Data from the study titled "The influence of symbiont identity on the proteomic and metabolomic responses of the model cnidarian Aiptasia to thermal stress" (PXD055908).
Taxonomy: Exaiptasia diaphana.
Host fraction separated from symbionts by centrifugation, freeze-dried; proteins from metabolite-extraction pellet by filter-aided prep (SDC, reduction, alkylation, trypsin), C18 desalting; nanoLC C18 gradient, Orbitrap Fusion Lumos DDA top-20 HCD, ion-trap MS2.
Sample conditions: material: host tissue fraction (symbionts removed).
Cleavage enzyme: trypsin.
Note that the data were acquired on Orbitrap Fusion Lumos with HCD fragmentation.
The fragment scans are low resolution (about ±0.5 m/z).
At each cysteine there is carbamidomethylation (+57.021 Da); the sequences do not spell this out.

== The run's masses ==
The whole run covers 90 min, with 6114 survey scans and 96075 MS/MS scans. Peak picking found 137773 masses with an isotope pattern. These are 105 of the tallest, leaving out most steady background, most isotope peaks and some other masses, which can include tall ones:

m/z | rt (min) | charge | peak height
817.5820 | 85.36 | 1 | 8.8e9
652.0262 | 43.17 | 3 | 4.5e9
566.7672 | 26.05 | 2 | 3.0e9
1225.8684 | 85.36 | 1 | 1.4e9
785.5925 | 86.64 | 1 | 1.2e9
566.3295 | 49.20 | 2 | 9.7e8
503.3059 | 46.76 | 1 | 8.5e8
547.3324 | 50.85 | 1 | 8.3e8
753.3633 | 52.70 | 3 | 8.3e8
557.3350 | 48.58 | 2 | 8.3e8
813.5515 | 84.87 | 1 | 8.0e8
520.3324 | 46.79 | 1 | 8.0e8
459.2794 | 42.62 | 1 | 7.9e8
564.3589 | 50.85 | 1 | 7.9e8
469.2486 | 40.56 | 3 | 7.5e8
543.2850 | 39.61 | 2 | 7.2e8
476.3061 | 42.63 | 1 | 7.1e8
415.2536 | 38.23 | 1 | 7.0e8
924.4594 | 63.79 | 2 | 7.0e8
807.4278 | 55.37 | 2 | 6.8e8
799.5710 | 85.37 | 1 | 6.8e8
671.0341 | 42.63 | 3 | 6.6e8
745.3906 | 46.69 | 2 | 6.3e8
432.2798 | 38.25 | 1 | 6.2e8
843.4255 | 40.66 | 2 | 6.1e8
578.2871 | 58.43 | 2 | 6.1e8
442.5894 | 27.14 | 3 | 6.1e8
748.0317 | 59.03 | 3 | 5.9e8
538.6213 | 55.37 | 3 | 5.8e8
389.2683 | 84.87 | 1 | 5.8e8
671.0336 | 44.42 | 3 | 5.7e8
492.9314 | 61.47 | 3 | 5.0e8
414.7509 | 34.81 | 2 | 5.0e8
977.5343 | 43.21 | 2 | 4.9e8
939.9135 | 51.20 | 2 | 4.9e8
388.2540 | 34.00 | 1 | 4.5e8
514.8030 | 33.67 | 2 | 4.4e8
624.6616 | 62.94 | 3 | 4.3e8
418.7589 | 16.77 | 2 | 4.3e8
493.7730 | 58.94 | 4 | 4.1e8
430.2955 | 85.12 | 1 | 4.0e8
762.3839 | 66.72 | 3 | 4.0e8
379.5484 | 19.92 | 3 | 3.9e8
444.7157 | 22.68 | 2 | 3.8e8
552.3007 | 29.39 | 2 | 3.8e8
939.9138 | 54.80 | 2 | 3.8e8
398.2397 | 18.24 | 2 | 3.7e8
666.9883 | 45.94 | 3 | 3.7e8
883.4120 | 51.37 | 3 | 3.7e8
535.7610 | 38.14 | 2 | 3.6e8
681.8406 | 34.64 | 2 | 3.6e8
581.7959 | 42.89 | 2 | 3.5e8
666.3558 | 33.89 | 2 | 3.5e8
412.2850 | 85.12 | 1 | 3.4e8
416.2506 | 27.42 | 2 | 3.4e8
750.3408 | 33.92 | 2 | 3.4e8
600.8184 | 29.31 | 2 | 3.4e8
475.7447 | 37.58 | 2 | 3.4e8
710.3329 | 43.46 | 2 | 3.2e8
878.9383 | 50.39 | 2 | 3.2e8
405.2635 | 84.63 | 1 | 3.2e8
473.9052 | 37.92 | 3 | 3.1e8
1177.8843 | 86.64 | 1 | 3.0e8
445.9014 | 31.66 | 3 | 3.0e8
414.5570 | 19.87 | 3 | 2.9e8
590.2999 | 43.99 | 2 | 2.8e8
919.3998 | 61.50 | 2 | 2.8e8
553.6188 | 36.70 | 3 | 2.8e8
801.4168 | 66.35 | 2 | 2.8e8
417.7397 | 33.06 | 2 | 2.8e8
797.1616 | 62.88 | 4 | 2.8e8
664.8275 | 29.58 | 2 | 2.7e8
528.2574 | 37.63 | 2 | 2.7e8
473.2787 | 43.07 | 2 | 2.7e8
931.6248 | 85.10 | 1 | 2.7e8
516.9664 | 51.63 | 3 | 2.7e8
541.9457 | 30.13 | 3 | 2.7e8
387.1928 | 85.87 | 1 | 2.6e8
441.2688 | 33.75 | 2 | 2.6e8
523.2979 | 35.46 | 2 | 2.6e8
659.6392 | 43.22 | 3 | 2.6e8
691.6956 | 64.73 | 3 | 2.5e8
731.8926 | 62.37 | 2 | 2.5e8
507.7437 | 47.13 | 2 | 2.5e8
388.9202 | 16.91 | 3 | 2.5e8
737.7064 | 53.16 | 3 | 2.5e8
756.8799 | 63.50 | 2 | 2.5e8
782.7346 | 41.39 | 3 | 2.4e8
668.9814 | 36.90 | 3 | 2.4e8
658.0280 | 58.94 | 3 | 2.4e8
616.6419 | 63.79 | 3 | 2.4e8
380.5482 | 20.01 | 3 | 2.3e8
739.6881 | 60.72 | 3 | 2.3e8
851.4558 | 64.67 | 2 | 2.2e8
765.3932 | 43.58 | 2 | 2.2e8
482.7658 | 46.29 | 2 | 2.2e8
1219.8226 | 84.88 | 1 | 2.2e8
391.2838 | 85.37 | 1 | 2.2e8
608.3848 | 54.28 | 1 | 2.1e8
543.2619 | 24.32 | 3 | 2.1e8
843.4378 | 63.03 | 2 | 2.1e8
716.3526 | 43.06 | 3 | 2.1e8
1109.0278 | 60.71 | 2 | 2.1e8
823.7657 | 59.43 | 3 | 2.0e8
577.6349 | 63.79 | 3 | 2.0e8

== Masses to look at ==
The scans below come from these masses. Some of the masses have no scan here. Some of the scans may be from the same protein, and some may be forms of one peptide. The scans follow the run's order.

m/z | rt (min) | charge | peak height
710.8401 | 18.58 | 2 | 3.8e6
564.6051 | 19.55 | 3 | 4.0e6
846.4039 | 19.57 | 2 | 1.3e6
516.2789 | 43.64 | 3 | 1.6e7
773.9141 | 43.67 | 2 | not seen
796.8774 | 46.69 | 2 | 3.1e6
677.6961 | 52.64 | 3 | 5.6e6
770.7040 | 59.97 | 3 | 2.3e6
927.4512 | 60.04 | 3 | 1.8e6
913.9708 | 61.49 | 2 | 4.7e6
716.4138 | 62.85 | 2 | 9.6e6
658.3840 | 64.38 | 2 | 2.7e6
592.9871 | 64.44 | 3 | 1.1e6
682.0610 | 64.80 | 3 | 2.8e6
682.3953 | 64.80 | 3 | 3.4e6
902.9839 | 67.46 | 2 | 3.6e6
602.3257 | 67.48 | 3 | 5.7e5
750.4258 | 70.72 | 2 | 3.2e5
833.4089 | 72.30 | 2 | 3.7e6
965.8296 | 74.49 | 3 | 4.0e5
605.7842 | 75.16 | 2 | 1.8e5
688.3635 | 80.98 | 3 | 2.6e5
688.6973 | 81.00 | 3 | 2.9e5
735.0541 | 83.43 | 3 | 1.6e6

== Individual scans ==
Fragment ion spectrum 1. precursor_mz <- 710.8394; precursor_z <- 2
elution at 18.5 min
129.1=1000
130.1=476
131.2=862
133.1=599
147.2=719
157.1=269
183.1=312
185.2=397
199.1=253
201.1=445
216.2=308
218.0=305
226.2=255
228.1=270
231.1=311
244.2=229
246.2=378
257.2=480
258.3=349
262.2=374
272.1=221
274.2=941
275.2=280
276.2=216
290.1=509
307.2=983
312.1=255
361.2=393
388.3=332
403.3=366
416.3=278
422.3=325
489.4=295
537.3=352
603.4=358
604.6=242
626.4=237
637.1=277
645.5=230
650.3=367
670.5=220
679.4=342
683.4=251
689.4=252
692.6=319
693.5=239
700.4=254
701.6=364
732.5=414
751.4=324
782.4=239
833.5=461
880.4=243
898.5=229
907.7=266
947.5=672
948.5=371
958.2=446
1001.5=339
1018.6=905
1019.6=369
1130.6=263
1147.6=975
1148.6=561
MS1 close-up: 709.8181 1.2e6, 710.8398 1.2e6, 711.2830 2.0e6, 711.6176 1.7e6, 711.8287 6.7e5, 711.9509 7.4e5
Peaks accounted for: 147.2 (y1 +K), 275.2 (y2 +Q), 388.3 (y3 +L), 489.4 (y4 +T), 603.4 (y5 +N), 732.5 (y6 +E), 833.5 (y7 +T), 947.5 (y8 +N), 1018.6 (y9 +A), 1147.6 (y10 +E), 274.2 (b2 +LC), 403.3 (b3 +E), 689.4 (b6 +ANT), 257.2 (y2-H2O), 1130.6 (y10-NH3), 645.5 (y11-H2O++), 246.2 (a2), 948.5 (y8 13C), 1019.6 (y9 13C), 1148.6 (y10 13C)
Sequence: LCEANTENTLQK
Chance of being right: 99%

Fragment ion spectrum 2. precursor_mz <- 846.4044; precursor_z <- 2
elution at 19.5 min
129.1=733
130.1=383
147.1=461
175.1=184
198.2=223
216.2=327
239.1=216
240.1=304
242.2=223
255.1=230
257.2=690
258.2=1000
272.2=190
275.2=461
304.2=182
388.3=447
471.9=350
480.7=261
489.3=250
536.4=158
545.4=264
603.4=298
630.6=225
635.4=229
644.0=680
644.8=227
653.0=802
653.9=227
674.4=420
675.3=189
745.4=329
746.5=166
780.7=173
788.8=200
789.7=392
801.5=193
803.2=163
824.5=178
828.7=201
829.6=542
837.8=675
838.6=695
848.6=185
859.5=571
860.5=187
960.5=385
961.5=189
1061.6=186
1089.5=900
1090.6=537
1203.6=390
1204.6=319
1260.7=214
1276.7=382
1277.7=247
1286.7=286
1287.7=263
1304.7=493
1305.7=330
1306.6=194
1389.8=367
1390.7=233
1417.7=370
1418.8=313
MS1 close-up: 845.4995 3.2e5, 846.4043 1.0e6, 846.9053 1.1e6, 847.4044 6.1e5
Relative to scan 1, the neutral mass is about 271.13 Da heavier. Shared peaks include scan 1's y1, y2, y3, y4 and y5. Shifted by that mass: scan 1's b2 to 545.4 (b4 here), b3 to 674.4 (b5 here), b6 to 960.5 (b8 here).
Peaks accounted for: 147.1 (y1 +K), 275.2 (y2 +Q), 388.3 (y3 +L), 489.3 (y4 +T), 603.4 (y5 +N), 272.2 (b2 +DR), 545.4 (b4 +LC), 674.4 (b5 +E), 745.4 (b6 +A), 859.5 (b7 +N), 960.5 (b8 +T), 1089.5 (b9 +E), 1203.6 (b10 +N), 1304.7 (b11 +T), 653.0 (b11++), 1417.7 (b12 +L), 129.1 (y1-H2O), 257.2 (y2-H2O), 255.1 (b2-NH3), 1286.7 (b11-H2O), 837.8 (precursor-H2O++), 675.3 (b5 13C), 746.5 (b6 13C), 860.5 (b7 13C), 961.5 (b8 13C), 1090.6 (b9 13C), 1204.6 (b10 13C), 1287.7 (b11-H2O 13C), 1305.7 (b11 13C), 1418.8 (b12 13C)
Sequence: DRLCEANTENTLQK
Chance of being right: 99%

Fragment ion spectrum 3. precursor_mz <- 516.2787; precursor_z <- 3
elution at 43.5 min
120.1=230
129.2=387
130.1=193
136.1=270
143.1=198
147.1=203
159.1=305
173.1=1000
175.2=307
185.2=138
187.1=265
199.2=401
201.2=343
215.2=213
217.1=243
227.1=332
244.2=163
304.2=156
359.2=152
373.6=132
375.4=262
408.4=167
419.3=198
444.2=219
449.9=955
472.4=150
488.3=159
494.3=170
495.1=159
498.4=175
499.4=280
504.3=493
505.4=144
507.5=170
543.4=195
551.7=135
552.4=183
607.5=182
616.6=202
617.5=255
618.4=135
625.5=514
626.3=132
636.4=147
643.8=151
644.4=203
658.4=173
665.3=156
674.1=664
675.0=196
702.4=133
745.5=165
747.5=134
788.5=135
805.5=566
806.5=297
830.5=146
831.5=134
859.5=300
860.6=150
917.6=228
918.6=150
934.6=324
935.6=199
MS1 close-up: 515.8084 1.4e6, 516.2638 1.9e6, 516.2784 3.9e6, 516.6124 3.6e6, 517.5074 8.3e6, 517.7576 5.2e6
Peaks accounted for: 175.2 (y1 +R), 375.4 (y3 +SL), 504.3 (y4 +E), 617.5 (y5 +I), 745.5 (y6 +Q), 373.6 (y6++), 859.5 (y7 +N), 494.3 (y8++ +K), 625.5 (y10++ +FD), 674.1 (y11++ +P), 449.9 (y11+++), 201.2 (b2 +SL), 173.1 (a2), 120.1 (Imm-F), 505.4 (y4 13C), 618.4 (y5 13C), 860.6 (y7 13C)
Sequence: SLPFDKNQIESLR
Chance of being right: 99%

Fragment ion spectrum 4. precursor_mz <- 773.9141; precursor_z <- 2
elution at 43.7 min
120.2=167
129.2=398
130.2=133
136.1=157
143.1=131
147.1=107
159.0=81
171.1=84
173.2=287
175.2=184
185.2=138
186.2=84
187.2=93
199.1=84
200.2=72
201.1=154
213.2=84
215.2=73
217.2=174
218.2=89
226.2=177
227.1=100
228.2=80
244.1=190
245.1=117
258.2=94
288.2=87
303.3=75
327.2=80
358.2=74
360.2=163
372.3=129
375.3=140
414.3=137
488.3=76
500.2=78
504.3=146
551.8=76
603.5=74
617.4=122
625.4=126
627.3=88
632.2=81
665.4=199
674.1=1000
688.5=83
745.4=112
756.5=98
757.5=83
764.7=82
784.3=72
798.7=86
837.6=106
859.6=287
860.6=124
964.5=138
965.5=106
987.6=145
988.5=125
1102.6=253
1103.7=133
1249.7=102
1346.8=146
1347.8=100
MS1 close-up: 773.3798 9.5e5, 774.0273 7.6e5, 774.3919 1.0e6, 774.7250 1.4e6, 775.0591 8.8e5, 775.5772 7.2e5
Same neutral mass as scan 3, in a different charge state and at about the same time. The peaks in common include scan 3's y1, y3, y4, y5, y6, y7, y10++ and y11++.
Peaks accounted for: 175.2 (y1 +R), 288.2 (y2 +L), 375.3 (y3 +S), 504.3 (y4 +E), 617.4 (y5 +I), 745.4 (y6 +Q), 859.6 (y7 +N), 987.6 (y8 +K), 1102.6 (y9 +D), 551.8 (y9++), 1249.7 (y10 +F), 625.4 (y10++), 1346.8 (y11 +P), 674.1 (y11++), 201.1 (b2 +SL), 688.5 (b6), 358.2 (y3-NH3), 173.2 (a2), 120.2 (Imm-F), 860.6 (y7 13C), 1103.7 (y9 13C), 1347.8 (y11 13C)
Sequence: SLPFDKNQIESLR
Chance of being right: 99%

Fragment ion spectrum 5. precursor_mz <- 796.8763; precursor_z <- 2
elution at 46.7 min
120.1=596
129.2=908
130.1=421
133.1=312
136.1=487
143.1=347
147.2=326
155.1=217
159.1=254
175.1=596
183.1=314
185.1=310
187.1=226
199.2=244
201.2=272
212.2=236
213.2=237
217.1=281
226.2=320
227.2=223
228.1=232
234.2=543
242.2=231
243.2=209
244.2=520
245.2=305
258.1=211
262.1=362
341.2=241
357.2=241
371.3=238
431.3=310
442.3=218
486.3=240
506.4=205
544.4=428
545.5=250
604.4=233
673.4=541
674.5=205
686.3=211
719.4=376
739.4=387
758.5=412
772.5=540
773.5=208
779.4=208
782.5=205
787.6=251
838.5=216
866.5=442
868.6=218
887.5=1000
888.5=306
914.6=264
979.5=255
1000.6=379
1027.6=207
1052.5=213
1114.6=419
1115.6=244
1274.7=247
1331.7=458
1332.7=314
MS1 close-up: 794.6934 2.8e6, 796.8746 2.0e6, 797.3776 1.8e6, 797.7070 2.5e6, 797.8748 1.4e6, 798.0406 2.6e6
Peaks accounted for: 175.1 (y1 +R), 431.3 (y3 +QQ), 544.4 (y4 +L), 673.4 (y5 +E), 772.5 (y6 +V), 887.5 (y7 +D), 1000.6 (y8 +L), 1114.6 (y9 +N), 1274.7 (y10 +C), 1331.7 (y11 +G), 262.1 (b2 +NF), 244.2 (b2-H2O), 234.2 (a2), 120.1 (Imm-F), 674.5 (y5 13C), 773.5 (y6 13C), 888.5 (y7 13C), 1115.6 (y9 13C), 1332.7 (y11 13C)
Sequence: NFGCNLDVELQQR
Chance of being right: 99%

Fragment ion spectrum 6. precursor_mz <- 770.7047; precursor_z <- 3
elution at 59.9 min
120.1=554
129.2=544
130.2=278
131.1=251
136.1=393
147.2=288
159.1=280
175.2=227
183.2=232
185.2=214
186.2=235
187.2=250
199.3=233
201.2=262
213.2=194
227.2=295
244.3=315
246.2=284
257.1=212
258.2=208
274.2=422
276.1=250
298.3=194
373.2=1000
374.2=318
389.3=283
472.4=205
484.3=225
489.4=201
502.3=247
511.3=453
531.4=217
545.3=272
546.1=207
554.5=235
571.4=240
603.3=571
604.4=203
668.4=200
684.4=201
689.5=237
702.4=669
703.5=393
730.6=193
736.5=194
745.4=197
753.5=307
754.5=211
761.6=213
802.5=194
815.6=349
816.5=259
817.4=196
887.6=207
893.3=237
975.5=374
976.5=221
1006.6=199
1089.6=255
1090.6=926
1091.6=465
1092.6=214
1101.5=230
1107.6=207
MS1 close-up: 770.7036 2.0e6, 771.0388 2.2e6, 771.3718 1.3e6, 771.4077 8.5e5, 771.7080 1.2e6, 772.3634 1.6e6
Peaks accounted for: 147.2 (y1 +K), 276.1 (y2 +E), 373.2 (y3 +P), 187.2 (y3++), 603.3 (y5 +TE), 702.4 (y6 +V), 815.6 (y7 +I), 975.5 (y8 +C), 1090.6 (y9 +D), 274.2 (b2 +IC), 745.4 (b6), 1006.6 (b8 +FN), 1107.6 (b9 +T), 554.5 (b9++), 668.4 (b11++ +ID), 129.2 (y1-H2O), 684.4 (y6-H2O), 246.2 (a2), 484.3 (b4-H2O or y4-H2O), 502.3 (y4 or b4), 120.1 (Imm-F), 374.2 (y3 13C), 604.4 (y5 13C), 703.5 (y6 13C), 976.5 (y8 13C), 1091.6 (y9 13C)
Sequence: ICLDKDFNTIDCIVTEPEK
Chance of being right: 99%

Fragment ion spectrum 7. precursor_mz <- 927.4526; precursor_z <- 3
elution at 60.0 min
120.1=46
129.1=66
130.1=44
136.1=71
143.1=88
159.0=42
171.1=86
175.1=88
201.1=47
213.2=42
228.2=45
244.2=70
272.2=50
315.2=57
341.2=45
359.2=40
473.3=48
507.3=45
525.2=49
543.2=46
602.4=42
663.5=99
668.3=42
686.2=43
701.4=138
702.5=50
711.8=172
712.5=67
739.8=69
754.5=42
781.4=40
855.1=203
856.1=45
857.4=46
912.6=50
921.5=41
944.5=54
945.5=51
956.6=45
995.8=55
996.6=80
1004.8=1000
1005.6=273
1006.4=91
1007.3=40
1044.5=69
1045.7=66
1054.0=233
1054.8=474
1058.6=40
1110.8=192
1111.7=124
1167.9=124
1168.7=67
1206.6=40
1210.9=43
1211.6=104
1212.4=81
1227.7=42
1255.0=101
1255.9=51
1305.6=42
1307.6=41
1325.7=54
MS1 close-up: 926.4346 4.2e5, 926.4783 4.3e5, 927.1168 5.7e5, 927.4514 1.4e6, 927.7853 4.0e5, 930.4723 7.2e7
Peaks accounted for: 175.1 (y1 +R), 602.4 (y5), 701.4 (y6 +V), 1044.5 (y9 +VED), 739.8 (y12++ +RYD), 855.1 (y14++ +TE), 912.6 (y15++ +D), 1004.8 (y17++ +PS), 1054.0 (y18++ +V), 1110.8 (y19++ +I), 1167.9 (y20++ +N), 1255.0 (y22++ +SS), 171.1 (b2 +GL), 272.2 (b3 +T), 956.6 (b10), 543.2 (b6-NH3), 754.5 (b8-H2O), 143.1 (a2), 244.2 (a3), 136.1 (Imm-Y), 702.5 (y6 13C)
Sequence: GLTSSNIVPSDTERYDVEDVENAIR isolated at M+1
Chance of being right: 98%

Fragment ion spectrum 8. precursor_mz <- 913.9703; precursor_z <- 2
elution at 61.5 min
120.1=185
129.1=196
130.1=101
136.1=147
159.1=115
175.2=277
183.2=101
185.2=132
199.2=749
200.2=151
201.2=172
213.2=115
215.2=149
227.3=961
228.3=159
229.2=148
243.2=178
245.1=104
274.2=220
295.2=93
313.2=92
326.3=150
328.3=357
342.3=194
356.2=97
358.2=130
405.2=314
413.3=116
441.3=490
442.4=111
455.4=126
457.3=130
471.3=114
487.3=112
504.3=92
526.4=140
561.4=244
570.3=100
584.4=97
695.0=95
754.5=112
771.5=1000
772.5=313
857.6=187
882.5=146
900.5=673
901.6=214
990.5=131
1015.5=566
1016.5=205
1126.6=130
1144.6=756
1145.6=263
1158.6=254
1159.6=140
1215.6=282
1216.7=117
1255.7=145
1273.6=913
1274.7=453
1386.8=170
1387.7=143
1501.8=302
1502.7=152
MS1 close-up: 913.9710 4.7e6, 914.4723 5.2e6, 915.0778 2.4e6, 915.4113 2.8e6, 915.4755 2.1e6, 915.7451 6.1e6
Peaks accounted for: 175.2 (y1 +R), 405.2 (y3 +TE), 504.3 (y4 +V), 561.4 (y5 +G), 771.5 (y7 +PL), 900.5 (y8 +E), 1015.5 (y9 +D), 1144.6 (y10 +E), 1273.6 (y11 +E), 1386.8 (y12 +I), 1501.8 (y13 +D), 857.6 (y15++ +LV), 227.3 (b2 +LL), 326.3 (b3 +V), 441.3 (b4 +D), 487.3 (y4-NH3), 754.5 (y7-NH3), 882.5 (y8-H2O), 1126.6 (y10-H2O), 1255.7 (y11-H2O), 199.2 (a2), 413.3 (a4), 526.4 (a5), 442.4 (b4 13C), 772.5 (y7 13C), 901.6 (y8 13C), 1016.5 (y9 13C), 1145.6 (y10 13C), 1274.7 (y11 13C), 1387.7 (y12 13C), 1502.7 (y13 13C)
Sequence: LLVDIEEDEPLGVTER
Chance of being right: 99%

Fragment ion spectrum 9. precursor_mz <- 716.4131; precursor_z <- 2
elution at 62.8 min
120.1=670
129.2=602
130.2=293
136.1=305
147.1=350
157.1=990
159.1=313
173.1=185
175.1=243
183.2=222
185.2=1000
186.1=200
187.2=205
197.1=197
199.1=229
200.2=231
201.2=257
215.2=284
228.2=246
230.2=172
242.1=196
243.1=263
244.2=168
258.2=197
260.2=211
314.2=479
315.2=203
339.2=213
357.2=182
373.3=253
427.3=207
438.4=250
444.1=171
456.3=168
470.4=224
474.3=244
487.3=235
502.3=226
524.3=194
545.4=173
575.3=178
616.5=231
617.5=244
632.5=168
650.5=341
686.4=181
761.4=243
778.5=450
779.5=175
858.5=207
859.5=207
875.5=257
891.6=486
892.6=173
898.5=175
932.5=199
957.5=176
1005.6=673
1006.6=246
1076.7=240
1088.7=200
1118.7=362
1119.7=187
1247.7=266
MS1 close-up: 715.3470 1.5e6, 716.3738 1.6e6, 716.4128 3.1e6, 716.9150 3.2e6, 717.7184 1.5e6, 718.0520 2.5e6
Peaks accounted for: 147.1 (y1 +K), 260.2 (y2 +L), 373.3 (y3 +L), 487.3 (y4 +N), 650.5 (y5 +Y), 778.5 (y6 +Q), 891.6 (y7 +L), 1005.6 (y8 +N), 1118.7 (y9 +L), 1247.7 (y10 +E), 185.2 (b2 +AL), 314.2 (b3 +E), 427.3 (b4 +L), 129.2 (y1-H2O), 470.4 (y4-NH3), 632.5 (y5-H2O), 761.4 (y6-NH3), 524.3 (b5-NH3), 157.1 (a2), 136.1 (Imm-Y), 779.5 (y6 13C), 892.6 (y7 13C), 1006.6 (y8 13C), 1119.7 (y9 13C)
Sequence: ALELNLQYNLLK
Chance of being right: 99%

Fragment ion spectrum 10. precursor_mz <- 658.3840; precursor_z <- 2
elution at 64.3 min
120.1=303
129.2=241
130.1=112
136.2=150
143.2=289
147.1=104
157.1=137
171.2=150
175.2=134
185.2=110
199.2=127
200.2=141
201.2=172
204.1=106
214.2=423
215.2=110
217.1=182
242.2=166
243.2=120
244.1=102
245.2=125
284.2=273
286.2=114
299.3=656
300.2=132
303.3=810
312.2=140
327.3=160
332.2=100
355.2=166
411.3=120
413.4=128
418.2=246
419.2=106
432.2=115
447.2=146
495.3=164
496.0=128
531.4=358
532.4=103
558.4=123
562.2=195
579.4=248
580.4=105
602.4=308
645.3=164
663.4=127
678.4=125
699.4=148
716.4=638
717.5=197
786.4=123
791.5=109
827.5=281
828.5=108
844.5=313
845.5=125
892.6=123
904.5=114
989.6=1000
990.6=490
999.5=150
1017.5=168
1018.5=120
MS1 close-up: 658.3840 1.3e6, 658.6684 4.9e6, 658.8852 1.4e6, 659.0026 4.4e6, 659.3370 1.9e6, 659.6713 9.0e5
Peaks accounted for: 147.1 (y1 +K), 204.1 (y2 +G), 432.2 (y4 +LD), 579.4 (y5 +F), 678.4 (y6 +V), 791.5 (y7 +L), 892.6 (y8 +T), 989.6 (y9 +P), 495.3 (y9++), 157.1 (b2 +VG), 214.2 (b3 +G), 327.3 (b4 +I), 562.2 (y5-NH3), 299.3 (a4), 129.2 (a2 or y1-H2O), 120.1 (Imm-F), 580.4 (y5 13C), 990.6 (y9 13C)
Sequence: VGGIPTLVFLDGK
Chance of being right: 99%

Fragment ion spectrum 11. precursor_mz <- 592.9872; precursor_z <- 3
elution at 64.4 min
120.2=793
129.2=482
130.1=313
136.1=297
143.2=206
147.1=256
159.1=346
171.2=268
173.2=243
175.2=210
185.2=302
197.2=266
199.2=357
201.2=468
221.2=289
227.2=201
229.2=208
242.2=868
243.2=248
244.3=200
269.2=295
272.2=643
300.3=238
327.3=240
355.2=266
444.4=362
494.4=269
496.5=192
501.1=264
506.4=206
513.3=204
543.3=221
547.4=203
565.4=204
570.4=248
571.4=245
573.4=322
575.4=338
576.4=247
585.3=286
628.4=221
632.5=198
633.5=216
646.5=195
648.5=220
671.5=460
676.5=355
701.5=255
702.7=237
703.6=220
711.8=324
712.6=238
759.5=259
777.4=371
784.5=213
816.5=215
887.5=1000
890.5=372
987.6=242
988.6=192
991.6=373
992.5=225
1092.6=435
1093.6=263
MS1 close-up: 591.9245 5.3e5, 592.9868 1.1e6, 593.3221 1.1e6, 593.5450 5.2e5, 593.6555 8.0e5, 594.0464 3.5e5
Peaks accounted for: 269.2 (y2 +HL), 648.5 (y5 +EHL), 777.4 (y6 +E), 890.5 (y7 +L), 991.6 (y8 +T), 496.5 (y8++), 1092.6 (y9 +T), 711.8 (y13++), 129.2 (b2 +AG), 242.2 (b3 +L), 355.2 (b4 +L), 513.3 (b6 +GT), 887.5 (b10), 444.4 (b10++), 501.1 (b11++ +L), 565.4 (b12++ +E), 327.3 (a4), 759.5 (y14-H2O++ or y6-H2O), 992.5 (y8 13C), 1093.6 (y9 13C)
Sequence: AGLLGTTATTLEEHLHL
Chance of being right: 99%

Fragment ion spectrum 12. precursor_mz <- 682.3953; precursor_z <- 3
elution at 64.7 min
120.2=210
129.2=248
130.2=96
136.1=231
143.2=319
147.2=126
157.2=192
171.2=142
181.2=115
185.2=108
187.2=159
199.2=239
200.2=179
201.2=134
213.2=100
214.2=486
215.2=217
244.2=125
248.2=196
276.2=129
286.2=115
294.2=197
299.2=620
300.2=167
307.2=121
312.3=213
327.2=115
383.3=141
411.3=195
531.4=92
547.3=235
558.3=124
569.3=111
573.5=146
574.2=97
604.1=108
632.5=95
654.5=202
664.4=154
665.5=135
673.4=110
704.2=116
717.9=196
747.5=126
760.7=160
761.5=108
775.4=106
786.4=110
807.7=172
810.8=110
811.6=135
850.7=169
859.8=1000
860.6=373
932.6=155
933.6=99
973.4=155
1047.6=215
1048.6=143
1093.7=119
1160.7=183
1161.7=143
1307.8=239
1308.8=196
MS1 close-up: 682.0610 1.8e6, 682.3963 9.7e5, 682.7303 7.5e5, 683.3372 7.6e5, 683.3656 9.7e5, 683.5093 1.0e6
Peaks accounted for: 147.2 (y1 +K), 248.2 (y2 +T), 181.2 (y3++ +I), 632.5 (y6 +ASL), 747.5 (y7 +D), 932.6 (y9 +GK), 1047.6 (y10 +D), 1160.7 (y11 +L), 1307.8 (y12 +F), 654.5 (y12++), 704.2 (y13++ +V), 760.7 (y14++ +L), 859.8 (y16++ +PT), 973.4 (y19++ +GGI), 157.2 (b2 +VG), 214.2 (b3 +G), 327.2 (b4 +I), 850.7 (y16-H2O++), 299.2 (a4), 129.2 (a2 or y1-H2O), 120.2 (Imm-F), 933.6 (y9 13C), 1048.6 (y10 13C), 1161.7 (y11 13C), 1308.8 (y12 13C)
Sequence: VGGIPTLVFLDGKDASLITK isolated at M+1
Chance of being right: 99%

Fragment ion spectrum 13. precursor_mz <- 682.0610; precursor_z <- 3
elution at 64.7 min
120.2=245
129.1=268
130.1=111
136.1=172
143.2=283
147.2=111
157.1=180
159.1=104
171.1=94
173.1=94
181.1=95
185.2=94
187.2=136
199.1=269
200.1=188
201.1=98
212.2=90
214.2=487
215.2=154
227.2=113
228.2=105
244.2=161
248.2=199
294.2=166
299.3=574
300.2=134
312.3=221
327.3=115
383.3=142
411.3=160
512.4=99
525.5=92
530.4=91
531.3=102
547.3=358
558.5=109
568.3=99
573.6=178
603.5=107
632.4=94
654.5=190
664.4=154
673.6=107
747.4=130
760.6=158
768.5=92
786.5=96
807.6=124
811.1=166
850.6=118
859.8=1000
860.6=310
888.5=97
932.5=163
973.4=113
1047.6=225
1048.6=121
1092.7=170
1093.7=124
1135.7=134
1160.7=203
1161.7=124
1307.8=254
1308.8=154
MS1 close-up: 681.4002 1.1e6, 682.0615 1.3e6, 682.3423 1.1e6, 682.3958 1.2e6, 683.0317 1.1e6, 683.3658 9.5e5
Relative to scan 10, this peptide measures about 728.41 Da heavier. Recurring here: scan 10's b2, b3, b4 and y1. Shifted by that mass, divided by the ion's charge: scan 10's y2 to 932.5 (y9 here), y4 to 1160.7 (y11 here), y5 to 1307.8 (y12 here), y9++ to 859.8 (y16++ here).
Peaks accounted for: 147.2 (y1 +K), 248.2 (y2 +T), 632.4 (y6), 747.4 (y7 +D), 932.5 (y9 +GK), 1047.6 (y10 +D), 1160.7 (y11 +L), 1307.8 (y12 +F), 654.5 (y12++), 760.6 (y14++ +LV), 811.1 (y15++ +T), 859.8 (y16++ +P), 973.4 (y19++ +GGI), 157.1 (b2 +VG), 214.2 (b3 +G), 327.3 (b4 +I), 525.5 (b6 +PT), 299.3 (a4), 129.1 (a2 or y1-H2O), 120.2 (Imm-F), 1048.6 (y10 13C), 1161.7 (y11 13C), 1308.8 (y12 13C)
Sequence: VGGIPTLVFLDGKDASLITK
Chance of being right: 99%

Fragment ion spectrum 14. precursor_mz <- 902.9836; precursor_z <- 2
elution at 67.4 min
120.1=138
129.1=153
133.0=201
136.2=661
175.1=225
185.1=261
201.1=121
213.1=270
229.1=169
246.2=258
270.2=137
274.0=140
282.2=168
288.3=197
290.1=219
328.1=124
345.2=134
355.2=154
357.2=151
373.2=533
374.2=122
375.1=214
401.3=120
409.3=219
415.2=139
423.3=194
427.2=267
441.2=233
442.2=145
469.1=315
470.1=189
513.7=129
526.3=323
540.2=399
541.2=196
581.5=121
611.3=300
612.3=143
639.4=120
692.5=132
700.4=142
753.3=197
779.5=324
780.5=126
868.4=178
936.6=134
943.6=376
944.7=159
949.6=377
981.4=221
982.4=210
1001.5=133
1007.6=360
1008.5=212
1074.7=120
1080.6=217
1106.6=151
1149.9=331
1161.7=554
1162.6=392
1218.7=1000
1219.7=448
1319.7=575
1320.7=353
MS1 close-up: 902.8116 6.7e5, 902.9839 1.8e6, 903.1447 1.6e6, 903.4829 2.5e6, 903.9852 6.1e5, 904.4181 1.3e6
Peaks accounted for: 175.1 (y1 +R), 288.3 (y2 +I), 692.5 (y6), 779.5 (y7 +S), 949.6 (y9 +GL), 1161.7 (y11 +PD), 581.5 (y11++), 1218.7 (y12 +G), 1319.7 (y13 +T), 213.1 (b2 +VI), 373.2 (b3 +C), 270.2 (y2-H2O), 328.1 (y3-NH3), 355.2 (b3-H2O), 185.1 (a2), 345.2 (a3 or y3), 136.2 (Imm-Y), 374.2 (b3 13C), 780.5 (y7 13C), 1162.6 (y11 13C), 1219.7 (y12 13C), 1320.7 (y13 13C)
Sequence: VICLTGPDGLSYLAGIR
Chance of being right: 99%

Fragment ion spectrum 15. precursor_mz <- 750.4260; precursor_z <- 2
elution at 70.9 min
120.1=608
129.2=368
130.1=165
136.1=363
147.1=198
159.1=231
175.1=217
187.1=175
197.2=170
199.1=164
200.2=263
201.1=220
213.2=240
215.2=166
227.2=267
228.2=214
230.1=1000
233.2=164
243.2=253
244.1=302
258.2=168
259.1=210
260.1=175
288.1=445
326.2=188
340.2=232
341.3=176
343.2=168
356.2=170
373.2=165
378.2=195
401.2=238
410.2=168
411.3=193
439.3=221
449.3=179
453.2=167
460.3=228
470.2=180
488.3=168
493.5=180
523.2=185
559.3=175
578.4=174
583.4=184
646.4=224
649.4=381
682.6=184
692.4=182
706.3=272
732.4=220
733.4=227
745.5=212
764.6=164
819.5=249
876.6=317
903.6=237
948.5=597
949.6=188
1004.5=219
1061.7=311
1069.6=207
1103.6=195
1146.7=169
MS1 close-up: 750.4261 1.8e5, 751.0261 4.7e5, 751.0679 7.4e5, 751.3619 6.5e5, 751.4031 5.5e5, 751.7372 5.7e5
Peaks accounted for: 175.1 (y1 +R), 460.3 (y4 +PST), 559.3 (y5 +V), 706.3 (y6 +F), 819.5 (y7 +I), 410.2 (y7++), 948.5 (y8 +E), 1061.7 (y9 +I), 197.2 (b2 +VP), 326.2 (b3 +E), 439.3 (b4 +L), 258.2 (y2-H2O), 411.3 (a4), 120.1 (Imm-F), 949.6 (y8 13C)
Sequence: VPELIEIFVPSTR
Chance of being right: 98%

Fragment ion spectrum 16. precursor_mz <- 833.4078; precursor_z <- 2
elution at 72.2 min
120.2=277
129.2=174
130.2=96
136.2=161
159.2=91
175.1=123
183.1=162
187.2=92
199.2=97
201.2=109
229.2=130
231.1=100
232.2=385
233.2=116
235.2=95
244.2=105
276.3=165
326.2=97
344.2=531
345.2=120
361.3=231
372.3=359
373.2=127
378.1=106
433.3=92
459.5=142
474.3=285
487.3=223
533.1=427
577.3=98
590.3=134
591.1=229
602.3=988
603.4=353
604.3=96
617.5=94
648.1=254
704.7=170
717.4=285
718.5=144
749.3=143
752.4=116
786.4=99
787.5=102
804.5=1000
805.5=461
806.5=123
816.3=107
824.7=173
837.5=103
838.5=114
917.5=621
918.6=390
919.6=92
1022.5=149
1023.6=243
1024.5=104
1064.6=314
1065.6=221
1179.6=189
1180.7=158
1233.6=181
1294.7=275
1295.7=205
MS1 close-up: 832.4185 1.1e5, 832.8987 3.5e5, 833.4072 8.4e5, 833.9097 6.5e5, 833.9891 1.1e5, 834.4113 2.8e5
Peaks accounted for: 175.1 (y1 +R), 232.2 (y2 +G), 361.3 (y3 +E), 474.3 (y4 +L), 717.4 (y6 +DK), 804.5 (y7 +S), 917.5 (y8 +L), 459.5 (y8++), 1064.6 (y9 +F), 533.1 (y9++), 1179.6 (y10 +D), 590.3 (y10++), 1294.7 (y11 +D), 648.1 (y11++), 704.7 (y12++ +I), 372.3 (b3 +[Gln->pyro-Glu]-QFI), 487.3 (b4 +D), 749.3 (b6 +DF), 231.1 (a2), 344.2 (a3), 602.3 (b5 or y5), 824.7 (precursor-H2O++), 120.2 (Imm-F), 373.2 (b3 13C), 718.5 (y6 13C), 805.5 (y7 13C), 918.6 (y8 13C), 1065.6 (y9 13C), 1180.7 (y10 13C), 1295.7 (y11 13C)
Sequence: [Gln->pyro-Glu]-QFIDDFLSDKLEGR
Chance of being right: 99%

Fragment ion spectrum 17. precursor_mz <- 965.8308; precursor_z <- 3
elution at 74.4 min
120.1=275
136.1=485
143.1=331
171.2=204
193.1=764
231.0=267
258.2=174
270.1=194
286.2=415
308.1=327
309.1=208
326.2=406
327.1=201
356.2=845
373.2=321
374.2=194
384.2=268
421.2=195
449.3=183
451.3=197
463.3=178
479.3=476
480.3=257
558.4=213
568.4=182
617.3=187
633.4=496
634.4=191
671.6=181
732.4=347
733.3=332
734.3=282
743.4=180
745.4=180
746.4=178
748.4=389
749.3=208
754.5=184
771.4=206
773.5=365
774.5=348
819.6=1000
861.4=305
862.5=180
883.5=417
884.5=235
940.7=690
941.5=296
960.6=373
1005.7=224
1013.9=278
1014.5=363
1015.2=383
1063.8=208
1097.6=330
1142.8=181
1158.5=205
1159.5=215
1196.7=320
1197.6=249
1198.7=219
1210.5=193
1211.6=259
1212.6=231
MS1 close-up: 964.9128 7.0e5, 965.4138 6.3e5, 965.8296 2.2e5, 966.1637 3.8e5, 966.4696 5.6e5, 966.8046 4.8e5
Peaks accounted for: 373.2 (y3 +PEK), 558.4 (y5 +GK), 671.6 (y6 +L), 883.5 (y8 +PD), 1196.7 (y11 +GQQ), 1014.5 (y18++), 1063.8 (y19++ +V), 1142.8 (y21++ +TG), 171.2 (b2 +GL), 286.2 (b3 +D), 449.3 (b4 +Y), 143.1 (a2), 421.2 (a4), 258.2 (a3 or y2-H2O), 136.1 (Imm-Y), 884.5 (y8 13C), 1197.6 (y11 13C)
Sequence: GLDYYTGVIYEAILQGQQPDLGKPEK
Chance of being right: 90%

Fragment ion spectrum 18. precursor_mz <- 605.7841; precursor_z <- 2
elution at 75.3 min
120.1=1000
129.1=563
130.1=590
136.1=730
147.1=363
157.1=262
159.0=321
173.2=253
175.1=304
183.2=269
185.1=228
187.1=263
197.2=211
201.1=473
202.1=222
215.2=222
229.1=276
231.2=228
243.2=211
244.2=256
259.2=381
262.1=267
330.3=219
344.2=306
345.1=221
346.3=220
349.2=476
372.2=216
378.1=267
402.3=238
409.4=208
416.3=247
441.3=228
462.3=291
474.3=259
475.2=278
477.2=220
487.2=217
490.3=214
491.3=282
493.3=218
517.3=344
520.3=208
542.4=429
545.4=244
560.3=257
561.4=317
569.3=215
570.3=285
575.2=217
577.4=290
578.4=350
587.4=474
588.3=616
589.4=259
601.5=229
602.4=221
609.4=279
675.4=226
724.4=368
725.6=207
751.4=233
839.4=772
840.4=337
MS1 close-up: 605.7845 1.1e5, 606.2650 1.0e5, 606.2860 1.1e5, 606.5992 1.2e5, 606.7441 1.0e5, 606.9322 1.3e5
Against scan 16, the neutral mass is about 455.25 Da lighter. Recurring here: scan 16's b3 and b4. Moved by the same mass: that scan's y6 to 262.1 (y2 here), y7 to 349.2 (y3 here), y8 to 462.3 (y4 here), y9 to 609.4 (y5 here), y10 to 724.4 (y6 here).
Peaks accounted for: 147.1 (y1 +K), 262.1 (y2 +D), 349.2 (y3 +S), 462.3 (y4 +L), 609.4 (y5 +F), 724.4 (y6 +D), 839.4 (y7 +D), 259.2 (b2 +[Gln->pyro-Glu]-QF), 372.2 (b3 +I), 487.2 (b4 +D), 129.1 (y1-H2O), 244.2 (y2-H2O), 231.2 (a2), 344.2 (a3), 120.1 (Imm-F), 725.6 (y6 13C), 840.4 (y7 13C)
Sequence: [Gln->pyro-Glu]-QFIDDFLSDK
Chance of being right: 99%

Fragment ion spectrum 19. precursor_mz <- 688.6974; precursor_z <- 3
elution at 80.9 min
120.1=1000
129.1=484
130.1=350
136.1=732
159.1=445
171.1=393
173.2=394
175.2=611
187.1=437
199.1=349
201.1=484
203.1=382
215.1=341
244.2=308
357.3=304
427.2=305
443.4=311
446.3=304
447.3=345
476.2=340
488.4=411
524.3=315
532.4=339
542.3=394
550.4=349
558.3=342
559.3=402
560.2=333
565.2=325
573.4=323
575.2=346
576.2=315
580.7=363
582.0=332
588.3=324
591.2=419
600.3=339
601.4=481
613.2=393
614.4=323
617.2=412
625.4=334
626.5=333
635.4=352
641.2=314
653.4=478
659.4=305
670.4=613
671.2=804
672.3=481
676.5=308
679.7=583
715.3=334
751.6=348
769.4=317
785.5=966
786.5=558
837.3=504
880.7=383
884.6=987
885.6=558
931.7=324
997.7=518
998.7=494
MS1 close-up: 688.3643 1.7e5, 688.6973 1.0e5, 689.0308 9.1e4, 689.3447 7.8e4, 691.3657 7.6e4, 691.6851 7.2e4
Peaks accounted for: 488.4 (y4), 601.4 (y5 +L), 785.5 (y7 +AL), 884.6 (y8 +V), 997.7 (y9 +L), 613.2 (y11++ +NL), 837.3 (y15++), 880.7 (y16++ +S), 203.1 (b2 +SD), 175.2 (y1 or a2), 120.1 (Imm-F), 786.5 (y7 13C), 885.6 (y8 13C)
Sequence: SDTSGDFENLLVALLQGKR isolated at M+1
Chance of being right: 98%

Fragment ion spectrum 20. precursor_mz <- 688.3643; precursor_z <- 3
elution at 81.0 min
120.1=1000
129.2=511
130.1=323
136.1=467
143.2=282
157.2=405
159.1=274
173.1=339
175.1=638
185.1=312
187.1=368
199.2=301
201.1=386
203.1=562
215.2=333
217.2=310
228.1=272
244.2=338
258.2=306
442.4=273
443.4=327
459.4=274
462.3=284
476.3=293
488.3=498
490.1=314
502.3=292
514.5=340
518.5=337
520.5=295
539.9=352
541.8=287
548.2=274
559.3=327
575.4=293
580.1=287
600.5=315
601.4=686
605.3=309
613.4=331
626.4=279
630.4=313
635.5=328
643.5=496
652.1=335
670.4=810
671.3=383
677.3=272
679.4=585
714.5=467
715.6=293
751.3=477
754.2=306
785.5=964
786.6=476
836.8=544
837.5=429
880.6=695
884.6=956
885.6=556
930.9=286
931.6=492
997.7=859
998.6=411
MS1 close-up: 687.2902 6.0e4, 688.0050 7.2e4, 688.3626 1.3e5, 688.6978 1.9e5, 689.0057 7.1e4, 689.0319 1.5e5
Peaks accounted for: 488.3 (y4), 601.4 (y5 +L), 714.5 (y6 +L), 785.5 (y7 +A), 884.6 (y8 +V), 997.7 (y9 +L), 677.3 (y12++ +ENL), 751.3 (y13++ +F), 880.6 (y16++ +SGD), 930.9 (y17++ +T), 203.1 (b2 +SD), 157.2 (y1-H2O), 175.1 (y1 or a2), 120.1 (Imm-F), 786.6 (y7 13C), 885.6 (y8 13C), 998.6 (y9 13C)
Sequence: SDTSGDFENLLVALLQGKR
Chance of being right: 99%

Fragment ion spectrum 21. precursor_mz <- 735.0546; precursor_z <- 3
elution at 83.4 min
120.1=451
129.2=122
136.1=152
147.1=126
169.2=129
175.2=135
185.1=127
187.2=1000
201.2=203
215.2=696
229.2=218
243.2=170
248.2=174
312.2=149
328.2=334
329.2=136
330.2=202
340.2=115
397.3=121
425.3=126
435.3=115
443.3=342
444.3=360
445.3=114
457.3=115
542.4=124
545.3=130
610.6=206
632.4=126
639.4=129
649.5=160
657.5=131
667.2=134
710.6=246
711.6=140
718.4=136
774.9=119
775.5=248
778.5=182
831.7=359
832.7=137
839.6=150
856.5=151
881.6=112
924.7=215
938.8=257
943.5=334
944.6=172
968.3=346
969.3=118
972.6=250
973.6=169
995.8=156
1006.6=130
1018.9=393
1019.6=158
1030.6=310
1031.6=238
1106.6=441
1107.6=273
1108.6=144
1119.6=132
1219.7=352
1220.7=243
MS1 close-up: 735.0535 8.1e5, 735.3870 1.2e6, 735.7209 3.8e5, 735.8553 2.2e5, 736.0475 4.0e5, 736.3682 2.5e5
Peaks accounted for: 147.1 (y1 +K), 248.2 (y2 +T), 444.3 (y4 +PV), 545.3 (y5 +T), 632.4 (y6 +S), 856.5 (y8 +SH), 943.5 (y9 +S), 1106.6 (y10 +Y), 1219.7 (y11 +L), 610.6 (y11++), 667.2 (y12++ +I), 710.6 (y13++ +S), 774.9 (y14++ +E), 831.7 (y15++ +L), 938.8 (y17++ +DV), 215.2 (b2 +DV), 328.2 (b3 +I), 443.3 (b4 +D), 542.4 (b5 +V), 330.2 (y3-NH3), 425.3 (b4-H2O), 187.2 (a2), 136.1 (Imm-Y), 445.3 (y4 13C), 944.6 (y9 13C), 1107.6 (y10 13C), 1220.7 (y11 13C)
Sequence: DVIDVLESILYSSHSTPVTK
Chance of being right: 99%

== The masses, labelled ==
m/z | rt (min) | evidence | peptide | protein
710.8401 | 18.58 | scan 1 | LCEANTENTLQK | SUEL-type lectin domain-containing protein (A0A913XXZ4)
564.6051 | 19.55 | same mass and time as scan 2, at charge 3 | DRLCEANTENTLQK | SUEL-type lectin domain-containing protein (A0A913XXZ4)
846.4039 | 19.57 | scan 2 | DRLCEANTENTLQK | SUEL-type lectin domain-containing protein (A0A913XXZ4)
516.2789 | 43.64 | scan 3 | SLPFDKNQIESLR | Uncharacterized protein (A0A913X015)
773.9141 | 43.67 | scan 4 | SLPFDKNQIESLR | Uncharacterized protein (A0A913X015)
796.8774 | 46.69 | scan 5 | NFGCNLDVELQQR | AP-1 complex subunit gamma (A0A913YN27)
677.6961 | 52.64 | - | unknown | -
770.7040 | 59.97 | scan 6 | ICLDKDFNTIDCIVTEPEK | Uncharacterized protein (A0A913X015)
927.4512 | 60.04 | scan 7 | GLTSSNIVPSDTERYDVEDVENAIR isolated at M+1 | Uncharacterized protein (A0A913X015)
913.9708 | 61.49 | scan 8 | LLVDIEEDEPLGVTER | AP-1 complex subunit gamma (A0A913YN27)
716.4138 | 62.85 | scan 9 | ALELNLQYNLLK | Uncharacterized protein (A0A913X015)
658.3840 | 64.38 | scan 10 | VGGIPTLVFLDGK | Nucleoredoxin (A0A913XTS7)
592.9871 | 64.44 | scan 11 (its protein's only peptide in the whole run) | AGLLGTTATTLEEHLHL | Uncharacterized protein (A0A913XUM9) (rests on one peptide)
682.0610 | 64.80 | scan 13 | VGGIPTLVFLDGKDASLITK | Nucleoredoxin (A0A913XTS7)
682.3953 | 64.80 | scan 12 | VGGIPTLVFLDGKDASLITK isolated at M+1 | Nucleoredoxin (A0A913XTS7)
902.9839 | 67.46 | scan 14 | VICLTGPDGLSYLAGIR | Uncharacterized protein (A0A913X015)
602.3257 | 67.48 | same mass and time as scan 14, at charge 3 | VICLTGPDGLSYLAGIR | Uncharacterized protein (A0A913X015)
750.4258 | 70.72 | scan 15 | VPELIEIFVPSTR | AP-1 complex subunit gamma (A0A913YN27)
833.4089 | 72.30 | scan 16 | [Gln->pyro-Glu]-QFIDDFLSDKLEGR | Nucleoredoxin (A0A913XTS7)
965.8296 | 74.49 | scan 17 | GLDYYTGVIYEAILQGQQPDLGKPEK | histidine--tRNA ligase (A0A913XBE1)
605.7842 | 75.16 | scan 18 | [Gln->pyro-Glu]-QFIDDFLSDK | Nucleoredoxin (A0A913XTS7)
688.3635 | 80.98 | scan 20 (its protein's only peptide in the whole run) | SDTSGDFENLLVALLQGKR | Annexin (A0A913YRV5) (rests on one peptide)
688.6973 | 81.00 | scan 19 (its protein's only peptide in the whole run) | SDTSGDFENLLVALLQGKR isolated at M+1 | Annexin (A0A913YRV5) (rests on one peptide)
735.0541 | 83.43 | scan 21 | DVIDVLESILYSSHSTPVTK | AP-1 complex subunit gamma (A0A913YN27)

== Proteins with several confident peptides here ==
- Scans 1 and 2: 2 peptides of SUEL-type lectin domain-containing protein (A0A913XXZ4). These scans cover residues 207-220 of its 292 residues.
- Scans 3, 4, 6, 7, 9 and 14: 5 peptides of Uncharacterized protein (A0A913X015). These scans cover residues 95-107, 156-192 and 201-236 of its 249 residues.
- Scans 5, 8, 15 and 21: 4 peptides of AP-1 complex subunit gamma (A0A913YN27). These scans cover residues 168-180, 487-522 and 549-561 of its 838 residues.
- Scans 10, 12, 13, 16 and 18: 4 peptides of Nucleoredoxin (A0A913XTS7). These scans cover residues 111-130 and 400-413 of its 416 residues.